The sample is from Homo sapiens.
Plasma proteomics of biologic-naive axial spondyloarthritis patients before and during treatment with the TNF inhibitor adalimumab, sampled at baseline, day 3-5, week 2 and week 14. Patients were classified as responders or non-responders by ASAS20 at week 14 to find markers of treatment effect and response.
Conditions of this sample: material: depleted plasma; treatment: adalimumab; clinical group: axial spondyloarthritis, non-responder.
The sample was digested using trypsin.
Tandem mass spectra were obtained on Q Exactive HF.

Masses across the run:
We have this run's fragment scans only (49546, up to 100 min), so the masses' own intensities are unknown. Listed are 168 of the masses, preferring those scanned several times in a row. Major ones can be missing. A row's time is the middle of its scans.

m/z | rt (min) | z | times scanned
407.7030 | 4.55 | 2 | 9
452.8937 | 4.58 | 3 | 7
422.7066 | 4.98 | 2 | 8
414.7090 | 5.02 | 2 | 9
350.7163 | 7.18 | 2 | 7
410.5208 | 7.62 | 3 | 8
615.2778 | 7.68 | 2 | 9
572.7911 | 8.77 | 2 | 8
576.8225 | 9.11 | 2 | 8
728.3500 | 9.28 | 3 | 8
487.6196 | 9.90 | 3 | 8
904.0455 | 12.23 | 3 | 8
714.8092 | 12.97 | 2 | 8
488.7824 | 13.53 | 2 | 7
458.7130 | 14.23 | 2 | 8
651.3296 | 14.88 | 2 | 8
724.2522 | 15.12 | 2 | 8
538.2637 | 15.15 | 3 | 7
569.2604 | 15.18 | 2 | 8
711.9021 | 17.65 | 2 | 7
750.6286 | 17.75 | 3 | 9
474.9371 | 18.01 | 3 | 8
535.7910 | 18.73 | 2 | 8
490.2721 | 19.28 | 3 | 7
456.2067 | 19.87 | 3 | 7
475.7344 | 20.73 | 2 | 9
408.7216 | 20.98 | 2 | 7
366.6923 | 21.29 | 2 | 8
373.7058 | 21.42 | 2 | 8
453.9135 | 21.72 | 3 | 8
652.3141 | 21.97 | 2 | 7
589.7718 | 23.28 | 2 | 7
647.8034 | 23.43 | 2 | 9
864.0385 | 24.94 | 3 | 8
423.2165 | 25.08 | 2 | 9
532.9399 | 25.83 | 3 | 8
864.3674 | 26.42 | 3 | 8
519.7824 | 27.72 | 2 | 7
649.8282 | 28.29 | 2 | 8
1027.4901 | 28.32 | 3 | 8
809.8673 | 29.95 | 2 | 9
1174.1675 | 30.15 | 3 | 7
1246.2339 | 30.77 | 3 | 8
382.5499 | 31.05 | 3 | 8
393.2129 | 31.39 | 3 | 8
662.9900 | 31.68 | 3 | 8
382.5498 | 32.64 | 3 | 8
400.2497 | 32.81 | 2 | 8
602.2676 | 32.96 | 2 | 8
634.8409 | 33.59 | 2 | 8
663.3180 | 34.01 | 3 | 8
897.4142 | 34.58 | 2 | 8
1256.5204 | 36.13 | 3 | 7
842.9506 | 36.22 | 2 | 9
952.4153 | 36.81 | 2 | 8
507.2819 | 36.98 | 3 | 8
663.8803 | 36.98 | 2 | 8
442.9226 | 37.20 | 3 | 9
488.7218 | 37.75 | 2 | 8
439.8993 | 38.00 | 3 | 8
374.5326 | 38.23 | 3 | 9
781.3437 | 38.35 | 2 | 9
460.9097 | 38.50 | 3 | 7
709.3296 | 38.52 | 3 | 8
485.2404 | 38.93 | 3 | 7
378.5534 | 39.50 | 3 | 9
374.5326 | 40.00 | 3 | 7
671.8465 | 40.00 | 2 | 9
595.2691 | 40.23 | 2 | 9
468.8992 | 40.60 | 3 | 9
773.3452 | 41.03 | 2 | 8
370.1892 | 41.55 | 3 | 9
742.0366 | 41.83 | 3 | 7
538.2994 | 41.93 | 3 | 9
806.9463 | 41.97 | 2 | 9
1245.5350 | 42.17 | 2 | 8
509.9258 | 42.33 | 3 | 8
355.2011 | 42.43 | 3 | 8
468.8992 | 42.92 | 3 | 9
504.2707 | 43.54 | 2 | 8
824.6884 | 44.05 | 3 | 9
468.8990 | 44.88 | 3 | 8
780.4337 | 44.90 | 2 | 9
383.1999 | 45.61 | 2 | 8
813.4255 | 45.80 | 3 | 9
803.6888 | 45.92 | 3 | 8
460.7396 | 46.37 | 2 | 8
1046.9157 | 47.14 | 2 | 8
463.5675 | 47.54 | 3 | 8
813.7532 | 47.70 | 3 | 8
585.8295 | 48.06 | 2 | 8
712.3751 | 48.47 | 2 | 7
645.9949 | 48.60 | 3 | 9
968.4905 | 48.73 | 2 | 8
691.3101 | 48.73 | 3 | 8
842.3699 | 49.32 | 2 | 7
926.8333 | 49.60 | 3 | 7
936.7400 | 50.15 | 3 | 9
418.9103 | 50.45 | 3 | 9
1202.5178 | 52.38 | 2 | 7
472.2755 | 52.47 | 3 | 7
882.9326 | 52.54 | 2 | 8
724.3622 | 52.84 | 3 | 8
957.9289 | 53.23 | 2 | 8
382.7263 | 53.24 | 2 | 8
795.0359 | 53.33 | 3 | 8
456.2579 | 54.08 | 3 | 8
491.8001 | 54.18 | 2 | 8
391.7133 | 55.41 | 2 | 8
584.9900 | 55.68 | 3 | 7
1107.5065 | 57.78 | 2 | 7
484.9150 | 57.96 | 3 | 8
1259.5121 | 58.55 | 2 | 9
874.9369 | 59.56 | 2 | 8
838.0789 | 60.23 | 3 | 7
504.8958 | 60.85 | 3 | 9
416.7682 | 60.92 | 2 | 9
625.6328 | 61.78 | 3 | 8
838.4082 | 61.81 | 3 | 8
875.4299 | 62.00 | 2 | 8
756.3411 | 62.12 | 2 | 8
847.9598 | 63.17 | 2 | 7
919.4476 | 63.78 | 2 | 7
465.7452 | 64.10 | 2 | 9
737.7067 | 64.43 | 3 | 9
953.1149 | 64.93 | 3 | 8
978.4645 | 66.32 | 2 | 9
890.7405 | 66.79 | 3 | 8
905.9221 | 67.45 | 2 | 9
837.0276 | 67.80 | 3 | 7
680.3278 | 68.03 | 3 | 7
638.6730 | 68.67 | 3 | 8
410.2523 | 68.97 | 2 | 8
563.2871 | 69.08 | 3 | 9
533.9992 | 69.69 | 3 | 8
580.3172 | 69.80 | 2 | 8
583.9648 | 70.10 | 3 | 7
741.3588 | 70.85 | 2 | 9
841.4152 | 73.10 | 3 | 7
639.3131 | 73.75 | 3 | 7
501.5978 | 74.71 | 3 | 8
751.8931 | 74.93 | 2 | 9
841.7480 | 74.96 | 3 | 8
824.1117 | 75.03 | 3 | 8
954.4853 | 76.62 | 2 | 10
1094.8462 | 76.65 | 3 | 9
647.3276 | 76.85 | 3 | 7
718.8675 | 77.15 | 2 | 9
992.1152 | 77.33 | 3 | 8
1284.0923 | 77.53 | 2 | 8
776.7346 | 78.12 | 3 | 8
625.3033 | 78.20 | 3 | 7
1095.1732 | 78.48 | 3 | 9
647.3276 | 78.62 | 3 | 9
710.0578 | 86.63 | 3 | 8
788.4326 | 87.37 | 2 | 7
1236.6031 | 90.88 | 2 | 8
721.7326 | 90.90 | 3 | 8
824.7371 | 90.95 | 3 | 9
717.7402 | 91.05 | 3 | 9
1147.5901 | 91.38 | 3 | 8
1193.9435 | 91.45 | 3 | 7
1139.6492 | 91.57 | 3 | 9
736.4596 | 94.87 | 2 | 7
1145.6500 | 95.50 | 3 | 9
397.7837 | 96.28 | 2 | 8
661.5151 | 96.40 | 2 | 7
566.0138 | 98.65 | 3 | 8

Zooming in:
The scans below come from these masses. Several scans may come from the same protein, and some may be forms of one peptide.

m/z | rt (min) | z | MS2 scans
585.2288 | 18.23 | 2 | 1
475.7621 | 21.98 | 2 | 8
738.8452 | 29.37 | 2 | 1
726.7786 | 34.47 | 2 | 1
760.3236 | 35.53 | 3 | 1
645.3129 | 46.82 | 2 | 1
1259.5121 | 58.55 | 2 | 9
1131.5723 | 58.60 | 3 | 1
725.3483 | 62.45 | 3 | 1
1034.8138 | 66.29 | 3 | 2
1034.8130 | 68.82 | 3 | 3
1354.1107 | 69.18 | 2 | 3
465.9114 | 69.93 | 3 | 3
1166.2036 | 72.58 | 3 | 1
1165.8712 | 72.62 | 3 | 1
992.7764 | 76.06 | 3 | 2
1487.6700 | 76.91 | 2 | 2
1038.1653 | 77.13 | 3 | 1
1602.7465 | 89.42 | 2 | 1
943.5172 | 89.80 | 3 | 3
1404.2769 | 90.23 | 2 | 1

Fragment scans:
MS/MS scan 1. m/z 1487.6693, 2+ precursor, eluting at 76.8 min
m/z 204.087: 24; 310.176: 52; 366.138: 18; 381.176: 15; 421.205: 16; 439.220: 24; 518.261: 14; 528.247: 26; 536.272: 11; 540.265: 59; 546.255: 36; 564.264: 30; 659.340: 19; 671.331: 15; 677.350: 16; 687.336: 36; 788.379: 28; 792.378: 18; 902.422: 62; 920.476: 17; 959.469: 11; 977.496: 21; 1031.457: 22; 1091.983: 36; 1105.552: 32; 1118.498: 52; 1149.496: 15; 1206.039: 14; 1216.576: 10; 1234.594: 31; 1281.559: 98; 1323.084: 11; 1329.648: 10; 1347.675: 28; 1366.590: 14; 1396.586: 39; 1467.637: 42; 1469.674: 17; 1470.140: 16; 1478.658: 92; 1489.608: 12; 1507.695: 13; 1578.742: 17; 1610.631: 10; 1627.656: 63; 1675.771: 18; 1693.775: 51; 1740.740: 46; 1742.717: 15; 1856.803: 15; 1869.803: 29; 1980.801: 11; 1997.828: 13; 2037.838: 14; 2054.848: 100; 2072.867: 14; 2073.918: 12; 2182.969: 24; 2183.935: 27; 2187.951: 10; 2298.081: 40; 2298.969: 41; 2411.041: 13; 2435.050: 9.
Peptide: ELSSFIDKGQELC[Carbamidomethyl]ADYSENTFTEYK [99%]
Matched peaks:
m/z 204.087: 24 ?; 310.176: 52 y(2); 366.138: 18 ?; 381.176: 15 ?; 421.205: 16 y(3)-H2O; 439.220: 24 y(3); 518.261: 14 ?; 528.247: 26 ?; 536.272: 11 a(5); 540.265: 59 y(4); 546.255: 36 b(5)-H2O; 564.264: 30 b(5); 659.340: 19 b(6)-H2O; 671.331: 15 ?; 677.350: 16 b(6); 687.336: 36 y(5); 788.379: 28 y(6); 792.378: 18 b(7); 902.422: 62 y(7); 920.476: 17 b(8); 959.469: 11 b(9)-H2O; 977.496: 21 b(9); 1031.457: 22 y(8); 1091.983: 36 y(18)++; 1105.552: 32 b(10); 1118.498: 52 y(9); 1149.496: 15 y(19)++; 1206.039: 14 y(20)++; 1216.576: 10 b(11)-H2O; 1234.594: 31 b(11); 1281.559: 98 y(10); 1323.084: 11 y(22)++; 1329.648: 10 b(12)-H2O; 1347.675: 28 b(12); 1366.590: 14 y(23)++; 1396.586: 39 y(11); 1467.637: 42 y(12); 1469.674: 17 ?; 1470.140: 16 ?; 1478.658: 92 prec-H2O++; 1489.608: 12 ?; 1507.695: 13 b(13); 1578.742: 17 b(14); 1610.631: 10 y(13)-NH3; 1627.656: 63 y(13); 1675.771: 18 b(15)-H2O; 1693.775: 51 b(15); 1740.740: 46 y(14); 1742.717: 15 ?; 1856.803: 15 b(16); 1869.803: 29 y(15); 1980.801: 11 y(16)-NH3; 1997.828: 13 y(16); 2037.838: 14 y(17)-NH3; 2054.848: 100 y(17); 2072.867: 14 ?; 2073.918: 12 ?; 2182.969: 24 y(18); 2183.935: 27 ?; 2187.951: 10 ?; 2298.081: 40 ?; 2298.969: 41 ?; 2411.041: 13 y(20); 2435.050: 9 b(21).

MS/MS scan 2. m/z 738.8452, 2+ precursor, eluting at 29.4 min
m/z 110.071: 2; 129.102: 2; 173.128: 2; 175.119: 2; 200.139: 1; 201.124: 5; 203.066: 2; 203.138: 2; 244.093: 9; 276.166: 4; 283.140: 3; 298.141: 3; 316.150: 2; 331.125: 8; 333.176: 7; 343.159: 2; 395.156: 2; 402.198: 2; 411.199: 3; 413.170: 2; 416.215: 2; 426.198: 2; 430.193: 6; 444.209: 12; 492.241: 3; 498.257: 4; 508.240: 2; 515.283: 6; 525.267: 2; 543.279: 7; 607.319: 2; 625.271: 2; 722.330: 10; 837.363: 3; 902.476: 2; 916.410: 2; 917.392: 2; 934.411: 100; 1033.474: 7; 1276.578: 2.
Peptide: none found

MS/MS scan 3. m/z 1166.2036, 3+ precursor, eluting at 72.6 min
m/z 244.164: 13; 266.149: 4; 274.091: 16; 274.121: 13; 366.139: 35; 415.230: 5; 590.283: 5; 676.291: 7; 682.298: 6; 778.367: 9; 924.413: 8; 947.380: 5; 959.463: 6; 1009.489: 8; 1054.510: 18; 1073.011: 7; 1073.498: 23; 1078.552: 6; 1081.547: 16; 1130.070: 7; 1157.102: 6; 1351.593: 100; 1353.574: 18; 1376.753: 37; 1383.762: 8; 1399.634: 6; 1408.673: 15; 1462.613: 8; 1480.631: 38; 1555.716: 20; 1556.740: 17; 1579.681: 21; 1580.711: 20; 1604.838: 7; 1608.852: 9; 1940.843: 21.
Peptide: LC[Carbamidomethyl]MAALKHQ[Deamidated]PQEFPTYVEPTNDEIC[Carbamidomethyl]EAFR at M+1 [85%]
Matched peaks:
m/z 244.164: 13 ?; 266.149: 4 ?; 274.091: 16 ?; 274.121: 13 b(2); 366.139: 35 ?; 415.230: 5 ?; 590.283: 5 ?; 676.291: 7 y(11)++; 682.298: 6 y(5); 778.367: 9 b(13)++; 924.413: 8 y(7); 947.380: 5 ?; 959.463: 6 ?; 1009.489: 8 ?; 1054.510: 18 b(9); 1073.011: 7 b(18)++; 1073.498: 23 ?; 1078.552: 6 ?; 1081.547: 16 ?; 1130.070: 7 ?; 1157.102: 6 ?; 1351.593: 100 y(11); 1353.574: 18 ?; 1376.753: 37 ?; 1383.762: 8 ?; 1399.634: 6 ?; 1408.673: 15 b(12); 1462.613: 8 y(12)-H2O; 1480.631: 38 y(12); 1555.716: 20 b(13); 1556.740: 17 ?; 1579.681: 21 y(13); 1580.711: 20 ?; 1604.838: 7 ?; 1608.852: 9 ?; 1940.843: 21 y(16).

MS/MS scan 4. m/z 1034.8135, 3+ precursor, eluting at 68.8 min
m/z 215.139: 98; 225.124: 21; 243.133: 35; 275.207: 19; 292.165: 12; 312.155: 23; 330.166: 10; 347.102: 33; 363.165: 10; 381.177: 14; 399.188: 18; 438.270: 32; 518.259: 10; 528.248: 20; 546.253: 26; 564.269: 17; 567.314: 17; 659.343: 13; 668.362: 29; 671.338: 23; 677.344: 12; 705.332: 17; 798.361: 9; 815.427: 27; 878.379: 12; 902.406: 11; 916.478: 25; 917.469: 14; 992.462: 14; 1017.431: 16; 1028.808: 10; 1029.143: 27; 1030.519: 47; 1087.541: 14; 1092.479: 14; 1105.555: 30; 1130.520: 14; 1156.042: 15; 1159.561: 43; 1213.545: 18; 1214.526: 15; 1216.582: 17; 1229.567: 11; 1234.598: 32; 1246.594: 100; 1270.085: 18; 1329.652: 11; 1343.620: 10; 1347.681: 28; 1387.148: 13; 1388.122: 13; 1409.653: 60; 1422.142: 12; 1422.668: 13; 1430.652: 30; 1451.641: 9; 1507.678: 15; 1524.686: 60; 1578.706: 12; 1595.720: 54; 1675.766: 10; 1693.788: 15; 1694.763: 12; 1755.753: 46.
Against scan 1, this peptide measures about 128.09 Da heavier. Shared peaks include that scan's b(5), b(6), b(10), b(11) and b(12). Moved by the same mass: scan 1's y(2) to 438.27 (y(3) here), y(3) to 567.31 (y(4) here), y(4) to 668.36 (y(5) here), y(5) to 815.43 (y(6) here), y(6) to 916.48 (y(7) here).
Peptide: ELSSFIDKGQELC[Carbamidomethyl]ADYSENTFTEYKK [99%]
Matched peaks:
m/z 215.139: 98 a(2); 225.124: 21 b(2)-H2O; 243.133: 35 b(2); 275.207: 19 y(2); 292.165: 12 int. YK; 312.155: 23 b(3)-H2O; 330.166: 10 b(3); 347.102: 33 int. C[Carbamidomethyl]AD; 363.165: 10 int. NTF; 381.177: 14 ?; 399.188: 18 b(4)-H2O; 438.270: 32 y(3); 518.259: 10 ?; 528.248: 20 ?; 546.253: 26 b(5)-H2O; 564.269: 17 b(5); 567.314: 17 y(4); 659.343: 13 b(6)-H2O; 668.362: 29 y(5); 671.338: 23 ?; 677.344: 12 b(6); 705.332: 17 y(11)++; 798.361: 9 y(13)++; 815.427: 27 y(6); 878.379: 12 y(14)++; 902.406: 11 ?; 916.478: 25 y(7); 917.469: 14 ?; 992.462: 14 ?; 1017.431: 16 ?; 1028.808: 10 prec-H2O+++; 1029.143: 27 prec-NH3+++; 1030.519: 47 y(8); 1087.541: 14 b(10)-H2O; 1092.479: 14 ?; 1105.555: 30 b(10); 1130.520: 14 ?; 1156.042: 15 ?; 1159.561: 43 y(9); 1213.545: 18 y(20)++; 1214.526: 15 ?; 1216.582: 17 b(11)-H2O; 1229.567: 11 y(10)-NH3; 1234.598: 32 b(11); 1246.594: 100 y(10); 1270.085: 18 y(21)++; 1329.652: 11 ?; 1343.620: 10 y(22)++; 1347.681: 28 b(12); 1387.148: 13 y(23)++; 1388.122: 13 ?; 1409.653: 60 y(11); 1422.142: 12 y(24)-NH3++; 1422.668: 13 ?; 1430.652: 30 y(24)++; 1451.641: 9 ?; 1507.678: 15 ?; 1524.686: 60 y(12); 1578.706: 12 y(13)-NH3; 1595.720: 54 y(13); 1675.766: 10 b(15)-H2O; 1693.788: 15 ?; 1694.763: 12 ?; 1755.753: 46 y(14).

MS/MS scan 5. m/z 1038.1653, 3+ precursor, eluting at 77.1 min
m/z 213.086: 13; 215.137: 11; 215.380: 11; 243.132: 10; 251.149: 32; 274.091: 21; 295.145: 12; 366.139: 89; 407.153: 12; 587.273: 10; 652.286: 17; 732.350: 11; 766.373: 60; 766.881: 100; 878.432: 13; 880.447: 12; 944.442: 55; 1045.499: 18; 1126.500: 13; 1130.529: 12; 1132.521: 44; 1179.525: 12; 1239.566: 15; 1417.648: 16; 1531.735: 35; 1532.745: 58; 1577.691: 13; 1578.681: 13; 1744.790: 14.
Peptide: not identified

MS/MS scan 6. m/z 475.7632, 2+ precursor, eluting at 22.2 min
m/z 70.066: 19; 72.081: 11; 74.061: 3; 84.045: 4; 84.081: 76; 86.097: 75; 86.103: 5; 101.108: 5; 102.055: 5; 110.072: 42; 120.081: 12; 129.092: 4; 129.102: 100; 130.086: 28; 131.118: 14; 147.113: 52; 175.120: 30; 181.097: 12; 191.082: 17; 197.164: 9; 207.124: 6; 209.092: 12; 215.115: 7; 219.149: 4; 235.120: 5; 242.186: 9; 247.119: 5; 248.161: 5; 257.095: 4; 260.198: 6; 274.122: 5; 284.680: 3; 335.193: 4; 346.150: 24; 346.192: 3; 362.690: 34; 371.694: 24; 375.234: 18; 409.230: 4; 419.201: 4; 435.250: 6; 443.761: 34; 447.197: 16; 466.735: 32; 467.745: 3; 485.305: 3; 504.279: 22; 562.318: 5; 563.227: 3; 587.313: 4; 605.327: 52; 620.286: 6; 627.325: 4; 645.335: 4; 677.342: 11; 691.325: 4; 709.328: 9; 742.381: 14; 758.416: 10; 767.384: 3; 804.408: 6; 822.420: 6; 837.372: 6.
Peptide: KLC[Carbamidomethyl]M[Oxidation]AALK [99%]
Matched peaks:
m/z 70.066: 19 ?; 72.081: 11 ?; 74.061: 3 ?; 84.045: 4 ?; 84.081: 76 imm. K-NH3; 86.097: 75 imm. L/I; 86.103: 5 ?; 101.108: 5 a(1); 102.055: 5 ?; 110.072: 42 ?; 120.081: 12 ?; 129.092: 4 ?; 129.102: 100 y(1)-H2O; 130.086: 28 y(1)-NH3; 131.118: 14 ?; 147.113: 52 y(1); 175.120: 30 ?; 181.097: 12 ?; 191.082: 17 ?; 197.164: 9 ?; 207.124: 6 ?; 209.092: 12 ?; 215.115: 7 ?; 219.149: 4 ?; 235.120: 5 ?; 242.186: 9 b(2); 247.119: 5 ?; 248.161: 5 ?; 257.095: 4 ?; 260.198: 6 y(2); 274.122: 5 ?; 284.680: 3 ?; 335.193: 4 ?; 346.150: 24 ?; 346.192: 3 ?; 362.690: 34 ?; 371.694: 24 ?; 375.234: 18 ?; 409.230: 4 ?; 419.201: 4 ?; 435.250: 6 ?; 443.761: 34 prec-CH4SO++; 447.197: 16 ?; 466.735: 32 ?; 467.745: 3 ?; 485.305: 3 y(5)-CH4SO; 504.279: 22 ?; 562.318: 5 ?; 563.227: 3 ?; 587.313: 4 ?; 605.327: 52 ?; 620.286: 6 b(5); 627.325: 4 b(6)-CH4SO; 645.335: 4 y(6)-CH4SO; 677.342: 11 ?; 691.325: 4 b(6); 709.328: 9 y(6); 742.381: 14 ?; 758.416: 10 ?; 767.384: 3 ?; 804.408: 6 b(7); 822.420: 6 y(7); 837.372: 6 ?.

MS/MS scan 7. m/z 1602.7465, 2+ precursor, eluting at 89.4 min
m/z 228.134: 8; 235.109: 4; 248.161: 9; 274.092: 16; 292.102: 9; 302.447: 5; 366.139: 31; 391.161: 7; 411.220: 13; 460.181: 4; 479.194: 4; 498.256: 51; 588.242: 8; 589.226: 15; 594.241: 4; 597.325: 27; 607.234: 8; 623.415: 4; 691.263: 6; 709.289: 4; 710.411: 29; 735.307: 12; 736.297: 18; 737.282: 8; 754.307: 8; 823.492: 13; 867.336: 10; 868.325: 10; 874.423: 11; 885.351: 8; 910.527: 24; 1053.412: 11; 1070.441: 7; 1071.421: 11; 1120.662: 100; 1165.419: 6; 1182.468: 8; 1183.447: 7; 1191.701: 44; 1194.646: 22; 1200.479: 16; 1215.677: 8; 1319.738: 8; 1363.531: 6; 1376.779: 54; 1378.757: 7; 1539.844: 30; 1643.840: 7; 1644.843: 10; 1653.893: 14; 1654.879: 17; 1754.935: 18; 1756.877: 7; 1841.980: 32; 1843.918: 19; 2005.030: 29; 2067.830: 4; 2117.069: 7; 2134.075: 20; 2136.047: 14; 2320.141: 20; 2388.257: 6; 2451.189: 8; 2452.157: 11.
Peptide: EYANQ[Deamidated]FMWEYSTNYGQAPLSLLVSYTK [85%]; EYAN[Deamidated]QFMWEYSTNYGQAPLSLLVSYTK [10%]
The site of the modification is ambiguous.
Matched peaks (top candidate):
m/z 228.134: 8 ?; 235.109: 4 int. YA; 248.161: 9 y(2); 274.092: 16 ?; 292.102: 9 ?; 302.447: 5 ?; 366.139: 31 ?; 391.161: 7 int. NQ[Deamidated]F; 411.220: 13 y(3); 460.181: 4 b(4)-H2O; 479.194: 4 int. WEY; 498.256: 51 y(4); 588.242: 8 ?; 589.226: 15 b(5)-H2O; 594.241: 4 int. Q[Deamidated]FMW; 597.325: 27 y(5); 607.234: 8 b(5); 623.415: 4 int. PLSLLV; 691.263: 6 ?; 709.289: 4 ?; 710.411: 29 y(6); 735.307: 12 ?; 736.297: 18 b(6)-H2O; 737.282: 8 b(6)-NH3; 754.307: 8 b(6); 823.492: 13 y(7); 867.336: 10 b(7)-H2O; 868.325: 10 b(7)-NH3; 874.423: 11 ?; 885.351: 8 b(7); 910.527: 24 y(8); 1053.412: 11 b(8)-H2O; 1070.441: 7 ?; 1071.421: 11 b(8); 1120.662: 100 y(10); 1165.419: 6 ?; 1182.468: 8 b(9)-H2O; 1183.447: 7 b(9)-NH3; 1191.701: 44 y(11); 1194.646: 22 ?; 1200.479: 16 b(9); 1215.677: 8 ?; 1319.738: 8 ?; 1363.531: 6 b(10); 1376.779: 54 y(13); 1378.757: 7 ?; 1539.844: 30 y(14); 1643.840: 7 ?; 1644.843: 10 ?; 1653.893: 14 y(15); 1654.879: 17 ?; 1754.935: 18 y(16); 1756.877: 7 ?; 1841.980: 32 y(17); 1843.918: 19 ?; 2005.030: 29 y(18); 2067.830: 4 b(17)-NH3; 2117.069: 7 y(19)-NH3; 2134.075: 20 y(19); 2136.047: 14 ?; 2320.141: 20 y(20); 2388.257: 6 ?; 2451.189: 8 y(21); 2452.157: 11 ?.

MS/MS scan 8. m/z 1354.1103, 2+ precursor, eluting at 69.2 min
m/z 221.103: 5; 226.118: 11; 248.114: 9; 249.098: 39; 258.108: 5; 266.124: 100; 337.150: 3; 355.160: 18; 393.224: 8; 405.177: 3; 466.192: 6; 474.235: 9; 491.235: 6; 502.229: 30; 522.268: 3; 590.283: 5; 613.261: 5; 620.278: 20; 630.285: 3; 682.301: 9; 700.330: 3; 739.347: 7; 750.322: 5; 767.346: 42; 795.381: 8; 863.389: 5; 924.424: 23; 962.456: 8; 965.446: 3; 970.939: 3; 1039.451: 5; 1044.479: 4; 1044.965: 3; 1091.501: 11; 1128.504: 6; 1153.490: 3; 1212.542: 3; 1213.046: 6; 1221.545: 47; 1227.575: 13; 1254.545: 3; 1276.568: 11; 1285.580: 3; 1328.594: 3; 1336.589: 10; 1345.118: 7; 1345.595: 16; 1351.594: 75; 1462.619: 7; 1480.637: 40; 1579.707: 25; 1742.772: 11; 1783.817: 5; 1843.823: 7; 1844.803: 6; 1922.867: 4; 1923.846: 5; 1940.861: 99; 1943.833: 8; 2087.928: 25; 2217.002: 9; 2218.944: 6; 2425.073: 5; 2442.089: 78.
Peptide: HQPQEFPTYVEPTNDEIC[Carbamidomethyl]EAFR [99%]
Matched peaks:
m/z 221.103: 5 ?; 226.118: 11 int. QP; 248.114: 9 b(2)-H2O; 249.098: 39 b(2)-NH3; 258.108: 5 int. QE; 266.124: 100 b(2); 337.150: 3 int. PQE-H2O; 355.160: 18 int. PQE; 393.224: 8 y(3); 405.177: 3 int. QEF; 466.192: 6 ?; 474.235: 9 ?; 491.235: 6 b(4); 502.229: 30 int. PQEF; 522.268: 3 y(4); 590.283: 5 int. PTYVE; 613.261: 5 ?; 620.278: 20 b(5); 630.285: 3 ?; 682.301: 9 y(5); 700.330: 3 int. PQEFPT; 739.347: 7 a(6); 750.322: 5 b(6)-NH3; 767.346: 42 b(6); 795.381: 8 y(6); 863.389: 5 ?; 924.424: 23 y(7); 962.456: 8 ?; 965.446: 3 b(8); 970.939: 3 y(16)++; 1039.451: 5 y(8); 1044.479: 4 y(17)++; 1044.965: 3 ?; 1091.501: 11 ?; 1128.504: 6 b(9); 1153.490: 3 y(9); 1212.542: 3 y(20)-H2O++; 1213.046: 6 y(20)-NH3++; 1221.545: 47 y(20)++; 1227.575: 13 b(10); 1254.545: 3 y(10); 1276.568: 11 y(21)-H2O++; 1285.580: 3 y(21)++; 1328.594: 3 ?; 1336.589: 10 ?; 1345.118: 7 ?; 1345.595: 16 prec-NH3++; 1351.594: 75 y(11); 1462.619: 7 y(12)-H2O; 1480.637: 40 y(12); 1579.707: 25 y(13); 1742.772: 11 y(14); 1783.817: 5 ?; 1843.823: 7 y(15); 1844.803: 6 ?; 1922.867: 4 y(16)-H2O; 1923.846: 5 y(16)-NH3; 1940.861: 99 y(16); 1943.833: 8 ?; 2087.928: 25 y(17); 2217.002: 9 y(18); 2218.944: 6 ?; 2425.073: 5 y(20)-NH3; 2442.089: 78 y(20).

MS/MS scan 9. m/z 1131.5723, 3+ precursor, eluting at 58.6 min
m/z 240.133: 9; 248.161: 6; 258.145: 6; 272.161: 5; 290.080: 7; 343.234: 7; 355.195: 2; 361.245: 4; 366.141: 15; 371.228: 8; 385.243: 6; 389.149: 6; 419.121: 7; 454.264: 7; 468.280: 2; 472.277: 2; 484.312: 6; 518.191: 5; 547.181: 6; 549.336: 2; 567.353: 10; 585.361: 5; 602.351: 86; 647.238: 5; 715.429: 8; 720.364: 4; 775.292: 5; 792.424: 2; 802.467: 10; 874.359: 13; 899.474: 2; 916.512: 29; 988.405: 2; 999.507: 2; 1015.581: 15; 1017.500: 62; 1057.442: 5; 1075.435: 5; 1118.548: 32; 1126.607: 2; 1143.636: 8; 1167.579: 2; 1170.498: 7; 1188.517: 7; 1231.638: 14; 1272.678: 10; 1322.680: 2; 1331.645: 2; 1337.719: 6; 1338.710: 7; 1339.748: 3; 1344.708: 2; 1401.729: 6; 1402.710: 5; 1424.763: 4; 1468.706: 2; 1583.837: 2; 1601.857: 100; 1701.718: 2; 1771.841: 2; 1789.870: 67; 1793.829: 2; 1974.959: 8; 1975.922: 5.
Peptide: EKITNC[Carbamidomethyl]PSVNDGRWHHIAITWTSANGIWK at M+1 [45%]
Matched peaks:
m/z 240.133: 9 b(2)-H2O; 248.161: 6 ?; 258.145: 6 b(2); 272.161: 5 ?; 290.080: 7 ?; 343.234: 7 a(3); 355.195: 2 ?; 361.245: 4 ?; 366.141: 15 ?; 371.228: 8 b(3); 385.243: 6 ?; 389.149: 6 ?; 419.121: 7 ?; 454.264: 7 b(4)-H2O; 468.280: 2 ?; 472.277: 2 b(4); 484.312: 6 ?; 518.191: 5 ?; 547.181: 6 ?; 549.336: 2 ?; 567.353: 10 ?; 585.361: 5 ?; 602.351: 86 ?; 647.238: 5 ?; 715.429: 8 ?; 720.364: 4 ?; 775.292: 5 ?; 792.424: 2 ?; 802.467: 10 ?; 874.359: 13 ?; 899.474: 2 ?; 916.512: 29 ?; 988.405: 2 ?; 999.507: 2 ?; 1015.581: 15 ?; 1017.500: 62 ?; 1057.442: 5 ?; 1075.435: 5 ?; 1118.548: 32 ?; 1126.607: 2 ?; 1143.636: 8 ?; 1167.579: 2 ?; 1170.498: 7 ?; 1188.517: 7 ?; 1231.638: 14 y(21)++; 1272.678: 10 ?; 1322.680: 2 ?; 1331.645: 2 ?; 1337.719: 6 ?; 1338.710: 7 ?; 1339.748: 3 ?; 1344.708: 2 ?; 1401.729: 6 ?; 1402.710: 5 ?; 1424.763: 4 ?; 1468.706: 2 ?; 1583.837: 2 ?; 1601.857: 100 ?; 1701.718: 2 ?; 1771.841: 2 ?; 1789.870: 67 ?; 1793.829: 2 ?; 1974.959: 8 ?; 1975.922: 5 ?.

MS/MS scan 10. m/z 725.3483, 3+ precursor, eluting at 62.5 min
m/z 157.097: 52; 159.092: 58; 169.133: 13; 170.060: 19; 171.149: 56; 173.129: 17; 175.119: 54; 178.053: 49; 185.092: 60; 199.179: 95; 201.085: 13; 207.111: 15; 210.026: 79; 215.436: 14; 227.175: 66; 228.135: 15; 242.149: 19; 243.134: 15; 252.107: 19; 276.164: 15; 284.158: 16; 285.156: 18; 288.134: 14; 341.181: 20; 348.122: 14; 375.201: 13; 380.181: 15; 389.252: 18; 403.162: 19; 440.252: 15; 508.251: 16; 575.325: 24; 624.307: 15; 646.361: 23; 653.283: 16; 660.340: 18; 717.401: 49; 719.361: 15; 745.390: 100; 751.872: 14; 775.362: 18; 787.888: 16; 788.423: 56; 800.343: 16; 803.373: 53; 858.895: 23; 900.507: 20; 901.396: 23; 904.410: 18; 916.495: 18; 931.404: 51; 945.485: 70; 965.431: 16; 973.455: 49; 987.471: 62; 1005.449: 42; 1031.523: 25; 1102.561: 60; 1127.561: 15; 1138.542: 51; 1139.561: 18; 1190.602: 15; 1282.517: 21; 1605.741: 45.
Peptide: SPVGVQPILN[Deamidated]EHTFC[Carbamidomethyl]AGMSK at M+1 [50%]; SPVGVQ[Deamidated]PILN[Deamidated]EHTFC[Carbamidomethyl]AGMSK [40%]
Either deamidation, or the instrument picked a heavier isotope.
Matched peaks (top candidate):
m/z 157.097: 52 a(2); 159.092: 58 ?; 169.133: 13 ?; 170.060: 19 ?; 171.149: 56 ?; 173.129: 17 ?; 175.119: 54 ?; 178.053: 49 ?; 185.092: 60 b(2); 199.179: 95 ?; 201.085: 13 ?; 207.111: 15 ?; 210.026: 79 ?; 215.436: 14 ?; 227.175: 66 ?; 228.135: 15 ?; 242.149: 19 ?; 243.134: 15 ?; 252.107: 19 ?; 276.164: 15 ?; 284.158: 16 b(3); 285.156: 18 int. GVQ; 288.134: 14 ?; 341.181: 20 b(4); 348.122: 14 ?; 375.201: 13 ?; 380.181: 15 ?; 389.252: 18 ?; 403.162: 19 ?; 440.252: 15 b(5); 508.251: 16 ?; 575.325: 24 ?; 624.307: 15 ?; 646.361: 23 ?; 653.283: 16 y(6); 660.340: 18 ?; 717.401: 49 ?; 719.361: 15 ?; 745.390: 100 ?; 751.872: 14 ?; 775.362: 18 ?; 787.888: 16 ?; 788.423: 56 ?; 800.343: 16 y(7); 803.373: 53 y(14)++; 858.895: 23 y(15)-NH3++; 900.507: 20 ?; 901.396: 23 y(8); 904.410: 18 ?; 916.495: 18 ?; 931.404: 51 ?; 945.485: 70 ?; 965.431: 16 ?; 973.455: 49 ?; 987.471: 62 ?; 1005.449: 42 b(19)-NH3++; 1031.523: 25 ?; 1102.561: 60 ?; 1127.561: 15 ?; 1138.542: 51 ?; 1139.561: 18 ?; 1190.602: 15 ?; 1282.517: 21 y(11); 1605.741: 45 y(14).

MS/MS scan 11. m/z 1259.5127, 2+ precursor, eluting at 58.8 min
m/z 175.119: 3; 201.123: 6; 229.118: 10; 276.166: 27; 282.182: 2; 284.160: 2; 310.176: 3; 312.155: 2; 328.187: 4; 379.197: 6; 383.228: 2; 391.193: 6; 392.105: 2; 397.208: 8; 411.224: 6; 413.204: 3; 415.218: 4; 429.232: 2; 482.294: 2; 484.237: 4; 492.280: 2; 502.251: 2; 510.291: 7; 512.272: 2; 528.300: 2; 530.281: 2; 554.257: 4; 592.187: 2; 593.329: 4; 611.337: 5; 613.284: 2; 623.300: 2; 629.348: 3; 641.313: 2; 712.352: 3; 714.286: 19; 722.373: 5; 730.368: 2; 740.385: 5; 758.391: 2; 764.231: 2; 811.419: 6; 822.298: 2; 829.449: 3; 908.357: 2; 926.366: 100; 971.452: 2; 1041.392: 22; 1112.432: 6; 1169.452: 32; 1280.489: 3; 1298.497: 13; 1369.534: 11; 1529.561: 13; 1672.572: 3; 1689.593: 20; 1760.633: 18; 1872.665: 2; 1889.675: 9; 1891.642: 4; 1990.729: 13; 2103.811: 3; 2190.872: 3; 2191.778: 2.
Peptide: EVVSLTEAC[Carbamidomethyl]C[Carbamidomethyl]AEGADPDC[Carbamidomethyl]YDTR [99%]
Matched peaks:
m/z 175.119: 3 y(1); 201.123: 6 a(2); 229.118: 10 b(2); 276.166: 27 y(2); 282.182: 2 ?; 284.160: 2 ?; 310.176: 3 b(3)-H2O; 312.155: 2 ?; 328.187: 4 b(3); 379.197: 6 ?; 383.228: 2 ?; 391.193: 6 y(3); 392.105: 2 int. AC[Carbamidomethyl]C[Carbamidomethyl]; 397.208: 8 b(4)-H2O; 411.224: 6 ?; 413.204: 3 ?; 415.218: 4 b(4); 429.232: 2 ?; 482.294: 2 ?; 484.237: 4 ?; 492.280: 2 ?; 502.251: 2 ?; 510.291: 7 b(5)-H2O; 512.272: 2 ?; 528.300: 2 b(5); 530.281: 2 ?; 554.257: 4 y(4); 592.187: 2 ?; 593.329: 4 ?; 611.337: 5 b(6)-H2O; 613.284: 2 ?; 623.300: 2 ?; 629.348: 3 b(6); 641.313: 2 ?; 712.352: 3 ?; 714.286: 19 y(5); 722.373: 5 ?; 730.368: 2 ?; 740.385: 5 b(7)-H2O; 758.391: 2 b(7); 764.231: 2 ?; 811.419: 6 b(8)-H2O; 822.298: 2 ?; 829.449: 3 ?; 908.357: 2 y(7)-H2O; 926.366: 100 y(7); 971.452: 2 b(9)-H2O; 1041.392: 22 y(8); 1112.432: 6 y(9); 1169.452: 32 y(10); 1280.489: 3 y(11)-H2O; 1298.497: 13 y(11); 1369.534: 11 y(12); 1529.561: 13 y(13); 1672.572: 3 y(14)-NH3; 1689.593: 20 y(14); 1760.633: 18 y(15); 1872.665: 2 y(16)-NH3; 1889.675: 9 y(16); 1891.642: 4 ?; 1990.729: 13 y(17); 2103.811: 3 y(18); 2190.872: 3 ?; 2191.778: 2 ?.

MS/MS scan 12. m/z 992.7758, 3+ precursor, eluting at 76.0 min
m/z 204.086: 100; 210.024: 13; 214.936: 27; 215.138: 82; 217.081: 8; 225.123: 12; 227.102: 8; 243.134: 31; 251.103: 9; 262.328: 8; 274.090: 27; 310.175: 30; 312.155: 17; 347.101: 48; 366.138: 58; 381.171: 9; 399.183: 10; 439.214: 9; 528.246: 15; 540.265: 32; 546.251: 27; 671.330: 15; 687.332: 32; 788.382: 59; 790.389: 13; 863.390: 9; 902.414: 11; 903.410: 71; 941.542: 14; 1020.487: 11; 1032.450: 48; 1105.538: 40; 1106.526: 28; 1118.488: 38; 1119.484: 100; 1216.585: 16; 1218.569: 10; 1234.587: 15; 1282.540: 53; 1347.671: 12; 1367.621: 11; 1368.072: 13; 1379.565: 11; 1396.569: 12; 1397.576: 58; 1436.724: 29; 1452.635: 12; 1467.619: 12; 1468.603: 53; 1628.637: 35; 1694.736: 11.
Peptide: ELSSFIDKGQELC[Carbamidomethyl]ADYSEN[Deamidated]TFTEYK at M+1 [90%]
Matched peaks:
m/z 204.086: 100 ?; 210.024: 13 ?; 214.936: 27 ?; 215.138: 82 a(2); 217.081: 8 int. SE; 225.123: 12 b(2)-H2O; 227.102: 8 ?; 243.134: 31 b(2); 251.103: 9 int. YS; 262.328: 8 ?; 274.090: 27 ?; 310.175: 30 y(2); 312.155: 17 b(3)-H2O; 347.101: 48 int. C[Carbamidomethyl]AD; 366.138: 58 ?; 381.171: 9 ?; 399.183: 10 b(4)-H2O; 439.214: 9 y(3); 528.246: 15 ?; 540.265: 32 y(4); 546.251: 27 b(5)-H2O; 671.330: 15 ?; 687.332: 32 y(5); 788.382: 59 y(6); 790.389: 13 ?; 863.390: 9 ?; 902.414: 11 ?; 903.410: 71 y(7); 941.542: 14 ?; 1020.487: 11 ?; 1032.450: 48 y(8); 1105.538: 40 b(10); 1106.526: 28 ?; 1118.488: 38 ?; 1119.484: 100 y(9); 1216.585: 16 b(11)-H2O; 1218.569: 10 ?; 1234.587: 15 b(11); 1282.540: 53 y(10); 1347.671: 12 b(12); 1367.621: 11 ?; 1368.072: 13 ?; 1379.565: 11 y(11)-H2O; 1396.569: 12 ?; 1397.576: 58 y(11); 1436.724: 29 ?; 1452.635: 12 ?; 1467.619: 12 ?; 1468.603: 53 y(12); 1628.637: 35 y(13); 1694.736: 11 ?.

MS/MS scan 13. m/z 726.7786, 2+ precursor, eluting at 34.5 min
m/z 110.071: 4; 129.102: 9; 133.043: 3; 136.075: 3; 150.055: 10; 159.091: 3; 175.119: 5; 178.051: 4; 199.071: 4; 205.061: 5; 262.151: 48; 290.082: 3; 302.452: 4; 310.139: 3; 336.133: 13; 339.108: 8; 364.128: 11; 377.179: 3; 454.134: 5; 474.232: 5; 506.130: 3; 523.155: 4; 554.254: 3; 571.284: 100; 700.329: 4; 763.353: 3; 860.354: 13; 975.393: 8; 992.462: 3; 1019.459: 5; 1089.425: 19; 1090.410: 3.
Peptide: no confident match

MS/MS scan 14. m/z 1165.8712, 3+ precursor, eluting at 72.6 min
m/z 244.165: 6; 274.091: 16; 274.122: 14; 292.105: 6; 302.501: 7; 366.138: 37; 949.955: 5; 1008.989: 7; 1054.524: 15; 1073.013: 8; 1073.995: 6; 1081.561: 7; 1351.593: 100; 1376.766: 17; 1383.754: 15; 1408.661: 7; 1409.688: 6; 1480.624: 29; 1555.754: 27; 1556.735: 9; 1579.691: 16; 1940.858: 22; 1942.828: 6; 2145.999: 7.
Against scan 8, the neutral mass is about 788.39 Da heavier. Shared peaks include scan 8's y(11), y(12), y(13) and y(16). Shifted by that mass: that scan's b(2) to 1054.52 (b(9) here), b(5) to 1408.66 (b(12) here), b(6) to 1555.75 (b(13) here).
Peptide: LC[Carbamidomethyl]MAALKHQ[Deamidated]PQEFPTYVEPTNDEIC[Carbamidomethyl]EAFR [75%]
Matched peaks:
m/z 244.165: 6 ?; 274.091: 16 ?; 274.122: 14 b(2); 292.105: 6 ?; 302.501: 7 ?; 366.138: 37 ?; 949.955: 5 b(16)-H2O++; 1008.989: 7 ?; 1054.524: 15 b(9); 1073.013: 8 b(18)++; 1073.995: 6 ?; 1081.561: 7 ?; 1351.593: 100 y(11); 1376.766: 17 ?; 1383.754: 15 ?; 1408.661: 7 b(12); 1409.688: 6 ?; 1480.624: 29 y(12); 1555.754: 27 b(13); 1556.735: 9 ?; 1579.691: 16 y(13); 1940.858: 22 y(16); 1942.828: 6 ?; 2145.999: 7 ?.

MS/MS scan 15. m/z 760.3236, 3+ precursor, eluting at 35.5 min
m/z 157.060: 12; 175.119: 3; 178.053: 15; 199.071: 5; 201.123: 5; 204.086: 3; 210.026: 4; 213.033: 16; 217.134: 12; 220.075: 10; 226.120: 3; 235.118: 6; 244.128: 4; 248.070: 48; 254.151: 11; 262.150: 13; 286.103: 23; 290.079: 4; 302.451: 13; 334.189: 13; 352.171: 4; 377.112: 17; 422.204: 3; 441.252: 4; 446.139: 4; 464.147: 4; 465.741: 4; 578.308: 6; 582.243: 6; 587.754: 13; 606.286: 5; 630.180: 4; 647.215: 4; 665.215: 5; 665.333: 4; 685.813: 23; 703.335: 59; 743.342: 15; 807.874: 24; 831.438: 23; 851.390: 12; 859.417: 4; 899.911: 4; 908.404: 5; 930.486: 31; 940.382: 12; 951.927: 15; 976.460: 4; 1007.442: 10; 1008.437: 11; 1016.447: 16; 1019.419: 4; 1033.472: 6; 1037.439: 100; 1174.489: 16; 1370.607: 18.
Peptide: SC[Carbamidomethyl]ESNSPFPVHPGTAEC[Carbamidomethyl]C[Propionamide]TK [75%]
Matched peaks:
m/z 157.060: 12 ?; 175.119: 3 ?; 178.053: 15 ?; 199.071: 5 ?; 201.123: 5 ?; 204.086: 3 ?; 210.026: 4 ?; 213.033: 16 ?; 217.134: 12 ?; 220.075: 10 a(2); 226.120: 3 ?; 235.118: 6 int. HP; 244.128: 4 ?; 248.070: 48 b(2); 254.151: 11 ?; 262.150: 13 ?; 286.103: 23 ?; 290.079: 4 int. C[Carbamidomethyl]E; 302.451: 13 ?; 334.189: 13 int. PVH; 352.171: 4 ?; 377.112: 17 b(3); 422.204: 3 y(3); 441.252: 4 int. PFPV; 446.139: 4 b(4)-H2O; 464.147: 4 b(4); 465.741: 4 ?; 578.308: 6 int. PFPVH; 582.243: 6 y(4); 587.754: 13 y(10)++; 606.286: 5 ?; 630.180: 4 ?; 647.215: 4 b(6)-H2O; 665.215: 5 b(6); 665.333: 4 ?; 685.813: 23 y(12)++; 703.335: 59 ?; 743.342: 15 ?; 807.874: 24 y(14)++; 831.438: 23 ?; 851.390: 12 y(15)++; 859.417: 4 ?; 899.911: 4 ?; 908.404: 5 y(16)++; 930.486: 31 ?; 940.382: 12 y(8); 951.927: 15 y(17)++; 976.460: 4 ?; 1007.442: 10 y(18)-H2O++; 1008.437: 11 ?; 1016.447: 16 y(18)++; 1019.419: 4 y(9)-H2O; 1033.472: 6 ?; 1037.439: 100 y(9); 1174.489: 16 y(10); 1370.607: 18 y(12).

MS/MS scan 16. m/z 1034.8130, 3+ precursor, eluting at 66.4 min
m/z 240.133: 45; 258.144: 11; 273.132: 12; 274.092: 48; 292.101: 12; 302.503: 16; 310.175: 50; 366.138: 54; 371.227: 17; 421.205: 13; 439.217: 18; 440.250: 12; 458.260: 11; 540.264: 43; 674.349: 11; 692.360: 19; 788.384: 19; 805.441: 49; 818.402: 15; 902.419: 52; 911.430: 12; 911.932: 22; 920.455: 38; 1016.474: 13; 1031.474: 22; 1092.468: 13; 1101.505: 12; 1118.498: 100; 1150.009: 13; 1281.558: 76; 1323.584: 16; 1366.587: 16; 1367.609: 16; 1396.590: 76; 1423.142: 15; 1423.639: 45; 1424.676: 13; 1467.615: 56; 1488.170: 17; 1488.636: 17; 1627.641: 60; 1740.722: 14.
Relative to scan 1, this peptide measures about 128.09 Da heavier. The peaks in common include that scan's y(8), y(9), y(10), y(11), y(12), y(13), y(14) and y(23)++. Shifted by that mass: that scan's b(5) to 692.36 (b(6) here), b(6) to 805.44 (b(7) here), b(7) to 920.46 (b(8) here).
Peptide: KELSSFIDKGQELC[Carbamidomethyl]ADYSENTFTEYK [99%]
Matched peaks:
m/z 240.133: 45 b(2)-H2O; 258.144: 11 b(2); 273.132: 12 ?; 274.092: 48 ?; 292.101: 12 ?; 302.503: 16 ?; 310.175: 50 y(2); 366.138: 54 ?; 371.227: 17 b(3); 421.205: 13 y(3)-H2O; 439.217: 18 y(3); 440.250: 12 b(4)-H2O; 458.260: 11 b(4); 540.264: 43 y(4); 674.349: 11 b(6)-H2O; 692.360: 19 b(6); 788.384: 19 y(6); 805.441: 49 b(7); 818.402: 15 b(14)++; 902.419: 52 y(7); 911.430: 12 b(16)++; 911.932: 22 b(16)++ isotope; 920.455: 38 b(8); 1016.474: 13 ?; 1031.474: 22 y(8); 1092.468: 13 ?; 1101.505: 12 ?; 1118.498: 100 y(9); 1150.009: 13 ?; 1281.558: 76 y(10); 1323.584: 16 b(23)-H2O++; 1366.587: 16 y(23)++; 1367.609: 16 ?; 1396.590: 76 y(11); 1423.142: 15 y(24)++; 1423.639: 45 y(24)++ isotope; 1424.676: 13 ?; 1467.615: 56 y(12); 1488.170: 17 ?; 1488.636: 17 ?; 1627.641: 60 y(13); 1740.722: 14 y(14).

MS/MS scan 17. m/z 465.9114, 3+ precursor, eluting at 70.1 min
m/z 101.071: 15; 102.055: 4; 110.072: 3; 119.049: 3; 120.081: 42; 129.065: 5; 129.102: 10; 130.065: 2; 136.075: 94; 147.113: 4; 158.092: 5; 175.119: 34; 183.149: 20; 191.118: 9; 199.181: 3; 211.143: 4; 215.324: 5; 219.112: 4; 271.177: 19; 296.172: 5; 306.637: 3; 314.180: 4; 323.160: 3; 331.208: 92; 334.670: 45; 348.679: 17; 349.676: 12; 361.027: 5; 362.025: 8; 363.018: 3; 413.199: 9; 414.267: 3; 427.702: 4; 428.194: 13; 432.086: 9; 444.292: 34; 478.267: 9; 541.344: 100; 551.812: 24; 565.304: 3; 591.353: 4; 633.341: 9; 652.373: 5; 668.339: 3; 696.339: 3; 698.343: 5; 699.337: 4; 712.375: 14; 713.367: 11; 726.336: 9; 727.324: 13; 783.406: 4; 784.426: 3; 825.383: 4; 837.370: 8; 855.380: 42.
Peptide: unidentified

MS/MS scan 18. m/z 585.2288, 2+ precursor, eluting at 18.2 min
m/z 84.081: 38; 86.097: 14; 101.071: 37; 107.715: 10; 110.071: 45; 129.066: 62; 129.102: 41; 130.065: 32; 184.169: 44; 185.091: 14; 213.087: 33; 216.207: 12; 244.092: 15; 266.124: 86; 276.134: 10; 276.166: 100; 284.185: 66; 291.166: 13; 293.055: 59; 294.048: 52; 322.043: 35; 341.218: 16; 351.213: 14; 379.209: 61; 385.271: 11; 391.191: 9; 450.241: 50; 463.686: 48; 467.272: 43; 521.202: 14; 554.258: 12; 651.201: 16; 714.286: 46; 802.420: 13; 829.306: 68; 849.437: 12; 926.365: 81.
Against scan 11, the neutral mass is about 1348.57 Da lighter. Shared peaks include scan 11's y(2), y(3), y(4), y(5) and y(7).
Peptide: GADPDC[Carbamidomethyl]YDTR [99%]
Matched peaks:
m/z 84.081: 38 ?; 86.097: 14 ?; 101.071: 37 a(2); 107.715: 10 ?; 110.071: 45 ?; 129.066: 62 b(2); 129.102: 41 ?; 130.065: 32 ?; 184.169: 44 ?; 185.091: 14 ?; 213.087: 33 ?; 216.207: 12 ?; 244.092: 15 b(3); 266.124: 86 ?; 276.134: 10 ?; 276.166: 100 y(2); 284.185: 66 ?; 291.166: 13 ?; 293.055: 59 ?; 294.048: 52 ?; 322.043: 35 ?; 341.218: 16 ?; 351.213: 14 ?; 379.209: 61 ?; 385.271: 11 ?; 391.191: 9 y(3); 450.241: 50 ?; 463.686: 48 y(7)++; 467.272: 43 ?; 521.202: 14 y(8)++; 554.258: 12 y(4); 651.201: 16 ?; 714.286: 46 y(5); 802.420: 13 ?; 829.306: 68 y(6); 849.437: 12 ?; 926.365: 81 y(7).

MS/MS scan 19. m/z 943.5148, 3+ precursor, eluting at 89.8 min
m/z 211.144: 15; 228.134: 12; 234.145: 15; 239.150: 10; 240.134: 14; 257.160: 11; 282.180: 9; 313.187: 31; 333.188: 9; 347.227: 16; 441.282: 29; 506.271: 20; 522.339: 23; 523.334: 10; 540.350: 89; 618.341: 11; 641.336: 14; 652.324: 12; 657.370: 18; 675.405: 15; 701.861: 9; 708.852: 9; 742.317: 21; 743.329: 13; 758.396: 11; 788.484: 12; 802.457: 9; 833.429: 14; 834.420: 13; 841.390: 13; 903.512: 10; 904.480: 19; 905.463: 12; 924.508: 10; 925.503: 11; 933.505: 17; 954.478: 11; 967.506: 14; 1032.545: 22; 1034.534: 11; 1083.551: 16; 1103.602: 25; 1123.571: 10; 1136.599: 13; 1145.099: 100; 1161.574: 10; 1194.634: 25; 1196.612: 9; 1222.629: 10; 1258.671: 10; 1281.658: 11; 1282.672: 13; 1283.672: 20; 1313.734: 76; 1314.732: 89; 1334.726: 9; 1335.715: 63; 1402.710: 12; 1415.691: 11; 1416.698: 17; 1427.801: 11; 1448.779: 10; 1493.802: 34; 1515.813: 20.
Peptide: LAQKVPTADLEDVLPLAEDITNILSK plus a sodium ion in place of a proton (+21.982 Da), site not determined [90%]
Matched peaks:
m/z 211.144: 15 int. LP; 228.134: 12 int. NI; 234.145: 15 y(2); 239.150: 10 ?; 240.134: 14 ?; 257.160: 11 int. QK; 282.180: 9 int. PLA; 313.187: 31 b(3); 333.188: 9 ?; 347.227: 16 y(3); 441.282: 29 b(4); 506.271: 20 ?; 522.339: 23 b(5)-H2O; 523.334: 10 b(5)-NH3; 540.350: 89 b(5); 618.341: 11 ?; 641.336: 14 ?; 652.324: 12 b(12)++; 657.370: 18 y(12)++; 675.405: 15 y(6); 701.861: 9 b(13)++; 708.852: 9 ?; 742.317: 21 ?; 743.329: 13 ?; 758.396: 11 b(14)++; 788.484: 12 y(7); 802.457: 9 ?; 833.429: 14 ?; 834.420: 13 ?; 841.390: 13 ?; 903.512: 10 y(8); 904.480: 19 ?; 905.463: 12 ?; 924.508: 10 b(9); 925.503: 11 ?; 933.505: 17 ?; 954.478: 11 ?; 967.506: 14 ?; 1032.545: 22 y(9); 1034.534: 11 ?; 1083.551: 16 ?; 1103.602: 25 y(10); 1123.571: 10 ?; 1136.599: 13 y(21)-NH3++; 1145.099: 100 y(21)++; 1161.574: 10 ?; 1194.634: 25 y(22)++; 1196.612: 9 ?; 1222.629: 10 ?; 1258.671: 10 y(23)++; 1281.658: 11 ?; 1282.672: 13 ?; 1283.672: 20 ?; 1313.734: 76 y(12); 1314.732: 89 y(12) isotope; 1334.726: 9 ?; 1335.715: 63 ?; 1402.710: 12 b(13); 1415.691: 11 ?; 1416.698: 17 ?; 1427.801: 11 ?; 1448.779: 10 ?; 1493.802: 34 ?; 1515.813: 20 b(14).

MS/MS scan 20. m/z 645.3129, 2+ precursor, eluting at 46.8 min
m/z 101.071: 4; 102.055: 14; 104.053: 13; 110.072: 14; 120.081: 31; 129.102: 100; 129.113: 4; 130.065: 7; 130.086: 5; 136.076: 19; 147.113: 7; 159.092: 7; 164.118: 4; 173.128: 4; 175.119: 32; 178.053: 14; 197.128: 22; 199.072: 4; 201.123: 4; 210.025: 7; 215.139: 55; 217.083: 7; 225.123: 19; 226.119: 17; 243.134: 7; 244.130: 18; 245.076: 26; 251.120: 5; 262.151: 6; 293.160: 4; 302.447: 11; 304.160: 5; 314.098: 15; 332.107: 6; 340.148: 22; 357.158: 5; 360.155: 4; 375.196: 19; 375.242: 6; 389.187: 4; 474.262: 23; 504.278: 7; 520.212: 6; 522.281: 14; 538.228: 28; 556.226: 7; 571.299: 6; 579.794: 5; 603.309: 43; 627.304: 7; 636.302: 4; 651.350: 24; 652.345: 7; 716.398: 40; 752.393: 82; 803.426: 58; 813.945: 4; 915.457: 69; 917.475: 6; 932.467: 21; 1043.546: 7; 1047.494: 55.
Peptide: MDKYTFELSR [99%]
Matched peaks:
m/z 101.071: 4 ?; 102.055: 14 imm. E; 104.053: 13 imm. M; 110.072: 14 ?; 120.081: 31 imm. F; 129.102: 100 ?; 129.113: 4 imm. R; 130.065: 7 ?; 130.086: 5 ?; 136.076: 19 imm. Y; 147.113: 7 ?; 159.092: 7 ?; 164.118: 4 ?; 173.128: 4 ?; 175.119: 32 y(1); 178.053: 14 ?; 197.128: 22 ?; 199.072: 4 ?; 201.123: 4 ?; 210.025: 7 ?; 215.139: 55 ?; 217.083: 7 ?; 225.123: 19 ?; 226.119: 17 ?; 243.134: 7 ?; 244.130: 18 ?; 245.076: 26 ?; 251.120: 5 ?; 262.151: 6 y(2); 293.160: 4 ?; 302.447: 11 ?; 304.160: 5 ?; 314.098: 15 ?; 332.107: 6 ?; 340.148: 22 ?; 357.158: 5 b(3)-H2O; 360.155: 4 ?; 375.196: 19 ?; 375.242: 6 ?; 389.187: 4 ?; 474.262: 23 ?; 504.278: 7 y(4); 520.212: 6 ?; 522.281: 14 y(8)++; 538.228: 28 b(4); 556.226: 7 ?; 571.299: 6 ?; 579.794: 5 y(9)++; 603.309: 43 ?; 627.304: 7 ?; 636.302: 4 prec-H2O++; 651.350: 24 y(5); 652.345: 7 ?; 716.398: 40 ?; 752.393: 82 y(6); 803.426: 58 ?; 813.945: 4 ?; 915.457: 69 y(7); 917.475: 6 ?; 932.467: 21 ?; 1043.546: 7 y(8); 1047.494: 55 ?.

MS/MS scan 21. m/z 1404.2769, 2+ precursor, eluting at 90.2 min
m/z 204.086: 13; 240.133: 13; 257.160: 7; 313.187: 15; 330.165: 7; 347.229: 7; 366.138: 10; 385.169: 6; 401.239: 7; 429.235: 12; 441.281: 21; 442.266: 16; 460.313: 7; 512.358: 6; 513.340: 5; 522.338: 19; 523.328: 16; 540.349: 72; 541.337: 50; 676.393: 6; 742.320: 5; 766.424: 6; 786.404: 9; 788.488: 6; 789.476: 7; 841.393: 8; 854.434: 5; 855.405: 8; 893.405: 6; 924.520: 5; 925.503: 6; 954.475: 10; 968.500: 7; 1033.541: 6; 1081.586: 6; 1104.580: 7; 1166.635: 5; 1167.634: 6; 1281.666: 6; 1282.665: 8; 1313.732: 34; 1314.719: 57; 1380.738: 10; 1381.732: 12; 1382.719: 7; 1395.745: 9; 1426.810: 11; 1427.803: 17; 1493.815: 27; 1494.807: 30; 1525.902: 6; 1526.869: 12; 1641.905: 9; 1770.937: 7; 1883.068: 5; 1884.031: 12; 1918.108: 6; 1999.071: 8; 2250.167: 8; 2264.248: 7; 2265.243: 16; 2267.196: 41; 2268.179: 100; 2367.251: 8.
Relative to scan 19, the neutral mass is about 20.98 Da lighter. The peaks in common include that scan's b(3), b(4), b(5), b(9) and y(3).
Peptide: LAQKVPTADLEDVLPLAEDITN[Deamidated]ILSK [95%]
Matched peaks:
m/z 204.086: 13 ?; 240.133: 13 ?; 257.160: 7 int. QK; 313.187: 15 b(3); 330.165: 7 int. DIT; 347.229: 7 y(3); 366.138: 10 ?; 385.169: 6 int. PTAD; 401.239: 7 ?; 429.235: 12 int. N[Deamidated]ILS; 441.281: 21 b(4); 442.266: 16 ?; 460.313: 7 y(4); 512.358: 6 a(5); 513.340: 5 ?; 522.338: 19 b(5)-H2O; 523.328: 16 b(5)-NH3; 540.349: 72 b(5); 541.337: 50 ?; 676.393: 6 y(6); 742.320: 5 ?; 766.424: 6 ?; 786.404: 9 ?; 788.488: 6 ?; 789.476: 7 y(7); 841.393: 8 ?; 854.434: 5 ?; 855.405: 8 ?; 893.405: 6 ?; 924.520: 5 b(9); 925.503: 6 ?; 954.475: 10 ?; 968.500: 7 ?; 1033.541: 6 y(9); 1081.586: 6 ?; 1104.580: 7 y(10); 1166.635: 5 b(11); 1167.634: 6 b(11) isotope; 1281.666: 6 b(12); 1282.665: 8 b(12) isotope; 1313.732: 34 ?; 1314.719: 57 y(12); 1380.738: 10 b(13); 1381.732: 12 b(13) isotope; 1382.719: 7 ?; 1395.745: 9 prec-NH3++; 1426.810: 11 ?; 1427.803: 17 y(13); 1493.815: 27 b(14); 1494.807: 30 b(14) isotope; 1525.902: 6 ?; 1526.869: 12 y(14); 1641.905: 9 y(15); 1770.937: 7 y(16); 1883.068: 5 ?; 1884.031: 12 y(17); 1918.108: 6 ?; 1999.071: 8 y(18); 2250.167: 8 y(21)-H2O; 2264.248: 7 ?; 2265.243: 16 ?; 2267.196: 41 ?; 2268.179: 100 y(21); 2367.251: 8 y(22).

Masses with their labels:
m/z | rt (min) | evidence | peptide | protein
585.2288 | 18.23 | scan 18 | GADPDC[Carbamidomethyl]YDTR | GC
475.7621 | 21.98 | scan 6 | KLC[Carbamidomethyl]M[Oxidation]AALK | GC
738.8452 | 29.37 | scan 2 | unassigned | -
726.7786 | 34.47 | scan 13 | unassigned | -
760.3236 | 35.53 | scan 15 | SC[Carbamidomethyl]ESNSPFPVHPGTAEC[Carbamidomethyl]C[Propionamide]TK (uncertain) | GC, if the peptide is right
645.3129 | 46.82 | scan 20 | MDKYTFELSR | GC
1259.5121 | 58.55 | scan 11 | EVVSLTEAC[Carbamidomethyl]C[Carbamidomethyl]AEGADPDC[Carbamidomethyl]YDTR | GC
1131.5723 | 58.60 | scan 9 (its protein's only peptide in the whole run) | EKITNC[Carbamidomethyl]PSVNDGRWHHIAITWTSANGIWK at M+1 (only a guess) | SVEP1, if the peptide is right (rests on one peptide)
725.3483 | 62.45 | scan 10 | SPVGVQPILN[Deamidated]EHTFC[Carbamidomethyl]AGMSK at M+1 (uncertain) | HP
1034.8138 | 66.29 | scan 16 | KELSSFIDKGQELC[Carbamidomethyl]ADYSENTFTEYK | GC
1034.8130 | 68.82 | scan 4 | ELSSFIDKGQELC[Carbamidomethyl]ADYSENTFTEYKK | GC
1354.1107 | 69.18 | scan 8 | HQPQEFPTYVEPTNDEIC[Carbamidomethyl]EAFR | GC
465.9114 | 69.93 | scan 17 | unassigned | -
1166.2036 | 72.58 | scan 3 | LC[Carbamidomethyl]MAALKHQ[Deamidated]PQEFPTYVEPTNDEIC[Carbamidomethyl]EAFR at M+1 | GC
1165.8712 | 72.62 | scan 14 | LC[Carbamidomethyl]MAALKHQ[Deamidated]PQEFPTYVEPTNDEIC[Carbamidomethyl]EAFR (uncertain) | GC, if the peptide is right
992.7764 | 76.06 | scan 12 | ELSSFIDKGQELC[Carbamidomethyl]ADYSEN[Deamidated]TFTEYK at M+1 | GC
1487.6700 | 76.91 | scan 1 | ELSSFIDKGQELC[Carbamidomethyl]ADYSENTFTEYK | GC
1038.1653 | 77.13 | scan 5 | unassigned | -
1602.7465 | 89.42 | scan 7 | EYANQ[Deamidated]FMWEYSTNYGQAPLSLLVSYTK (site uncertain) | GC
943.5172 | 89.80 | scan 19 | LAQKVPTADLEDVLPLAEDITNILSK and a sodium ion in place of a proton (+21.982 Da), position not fixed by the fragments | GC
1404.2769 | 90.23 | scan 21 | LAQKVPTADLEDVLPLAEDITN[Deamidated]ILSK | GC

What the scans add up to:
- Scans 1, 3, 4, 6, 7, 8, 11, 12, 16, 18, 19, 20 and 21: 11 peptides of Vitamin D-binding protein (GC, P02774). These scans cover residues 66-87, 120-149, 154-180, 239-264, 343-352 and 394-420 of its 474 residues. Scans 14 and 15 may belong here too.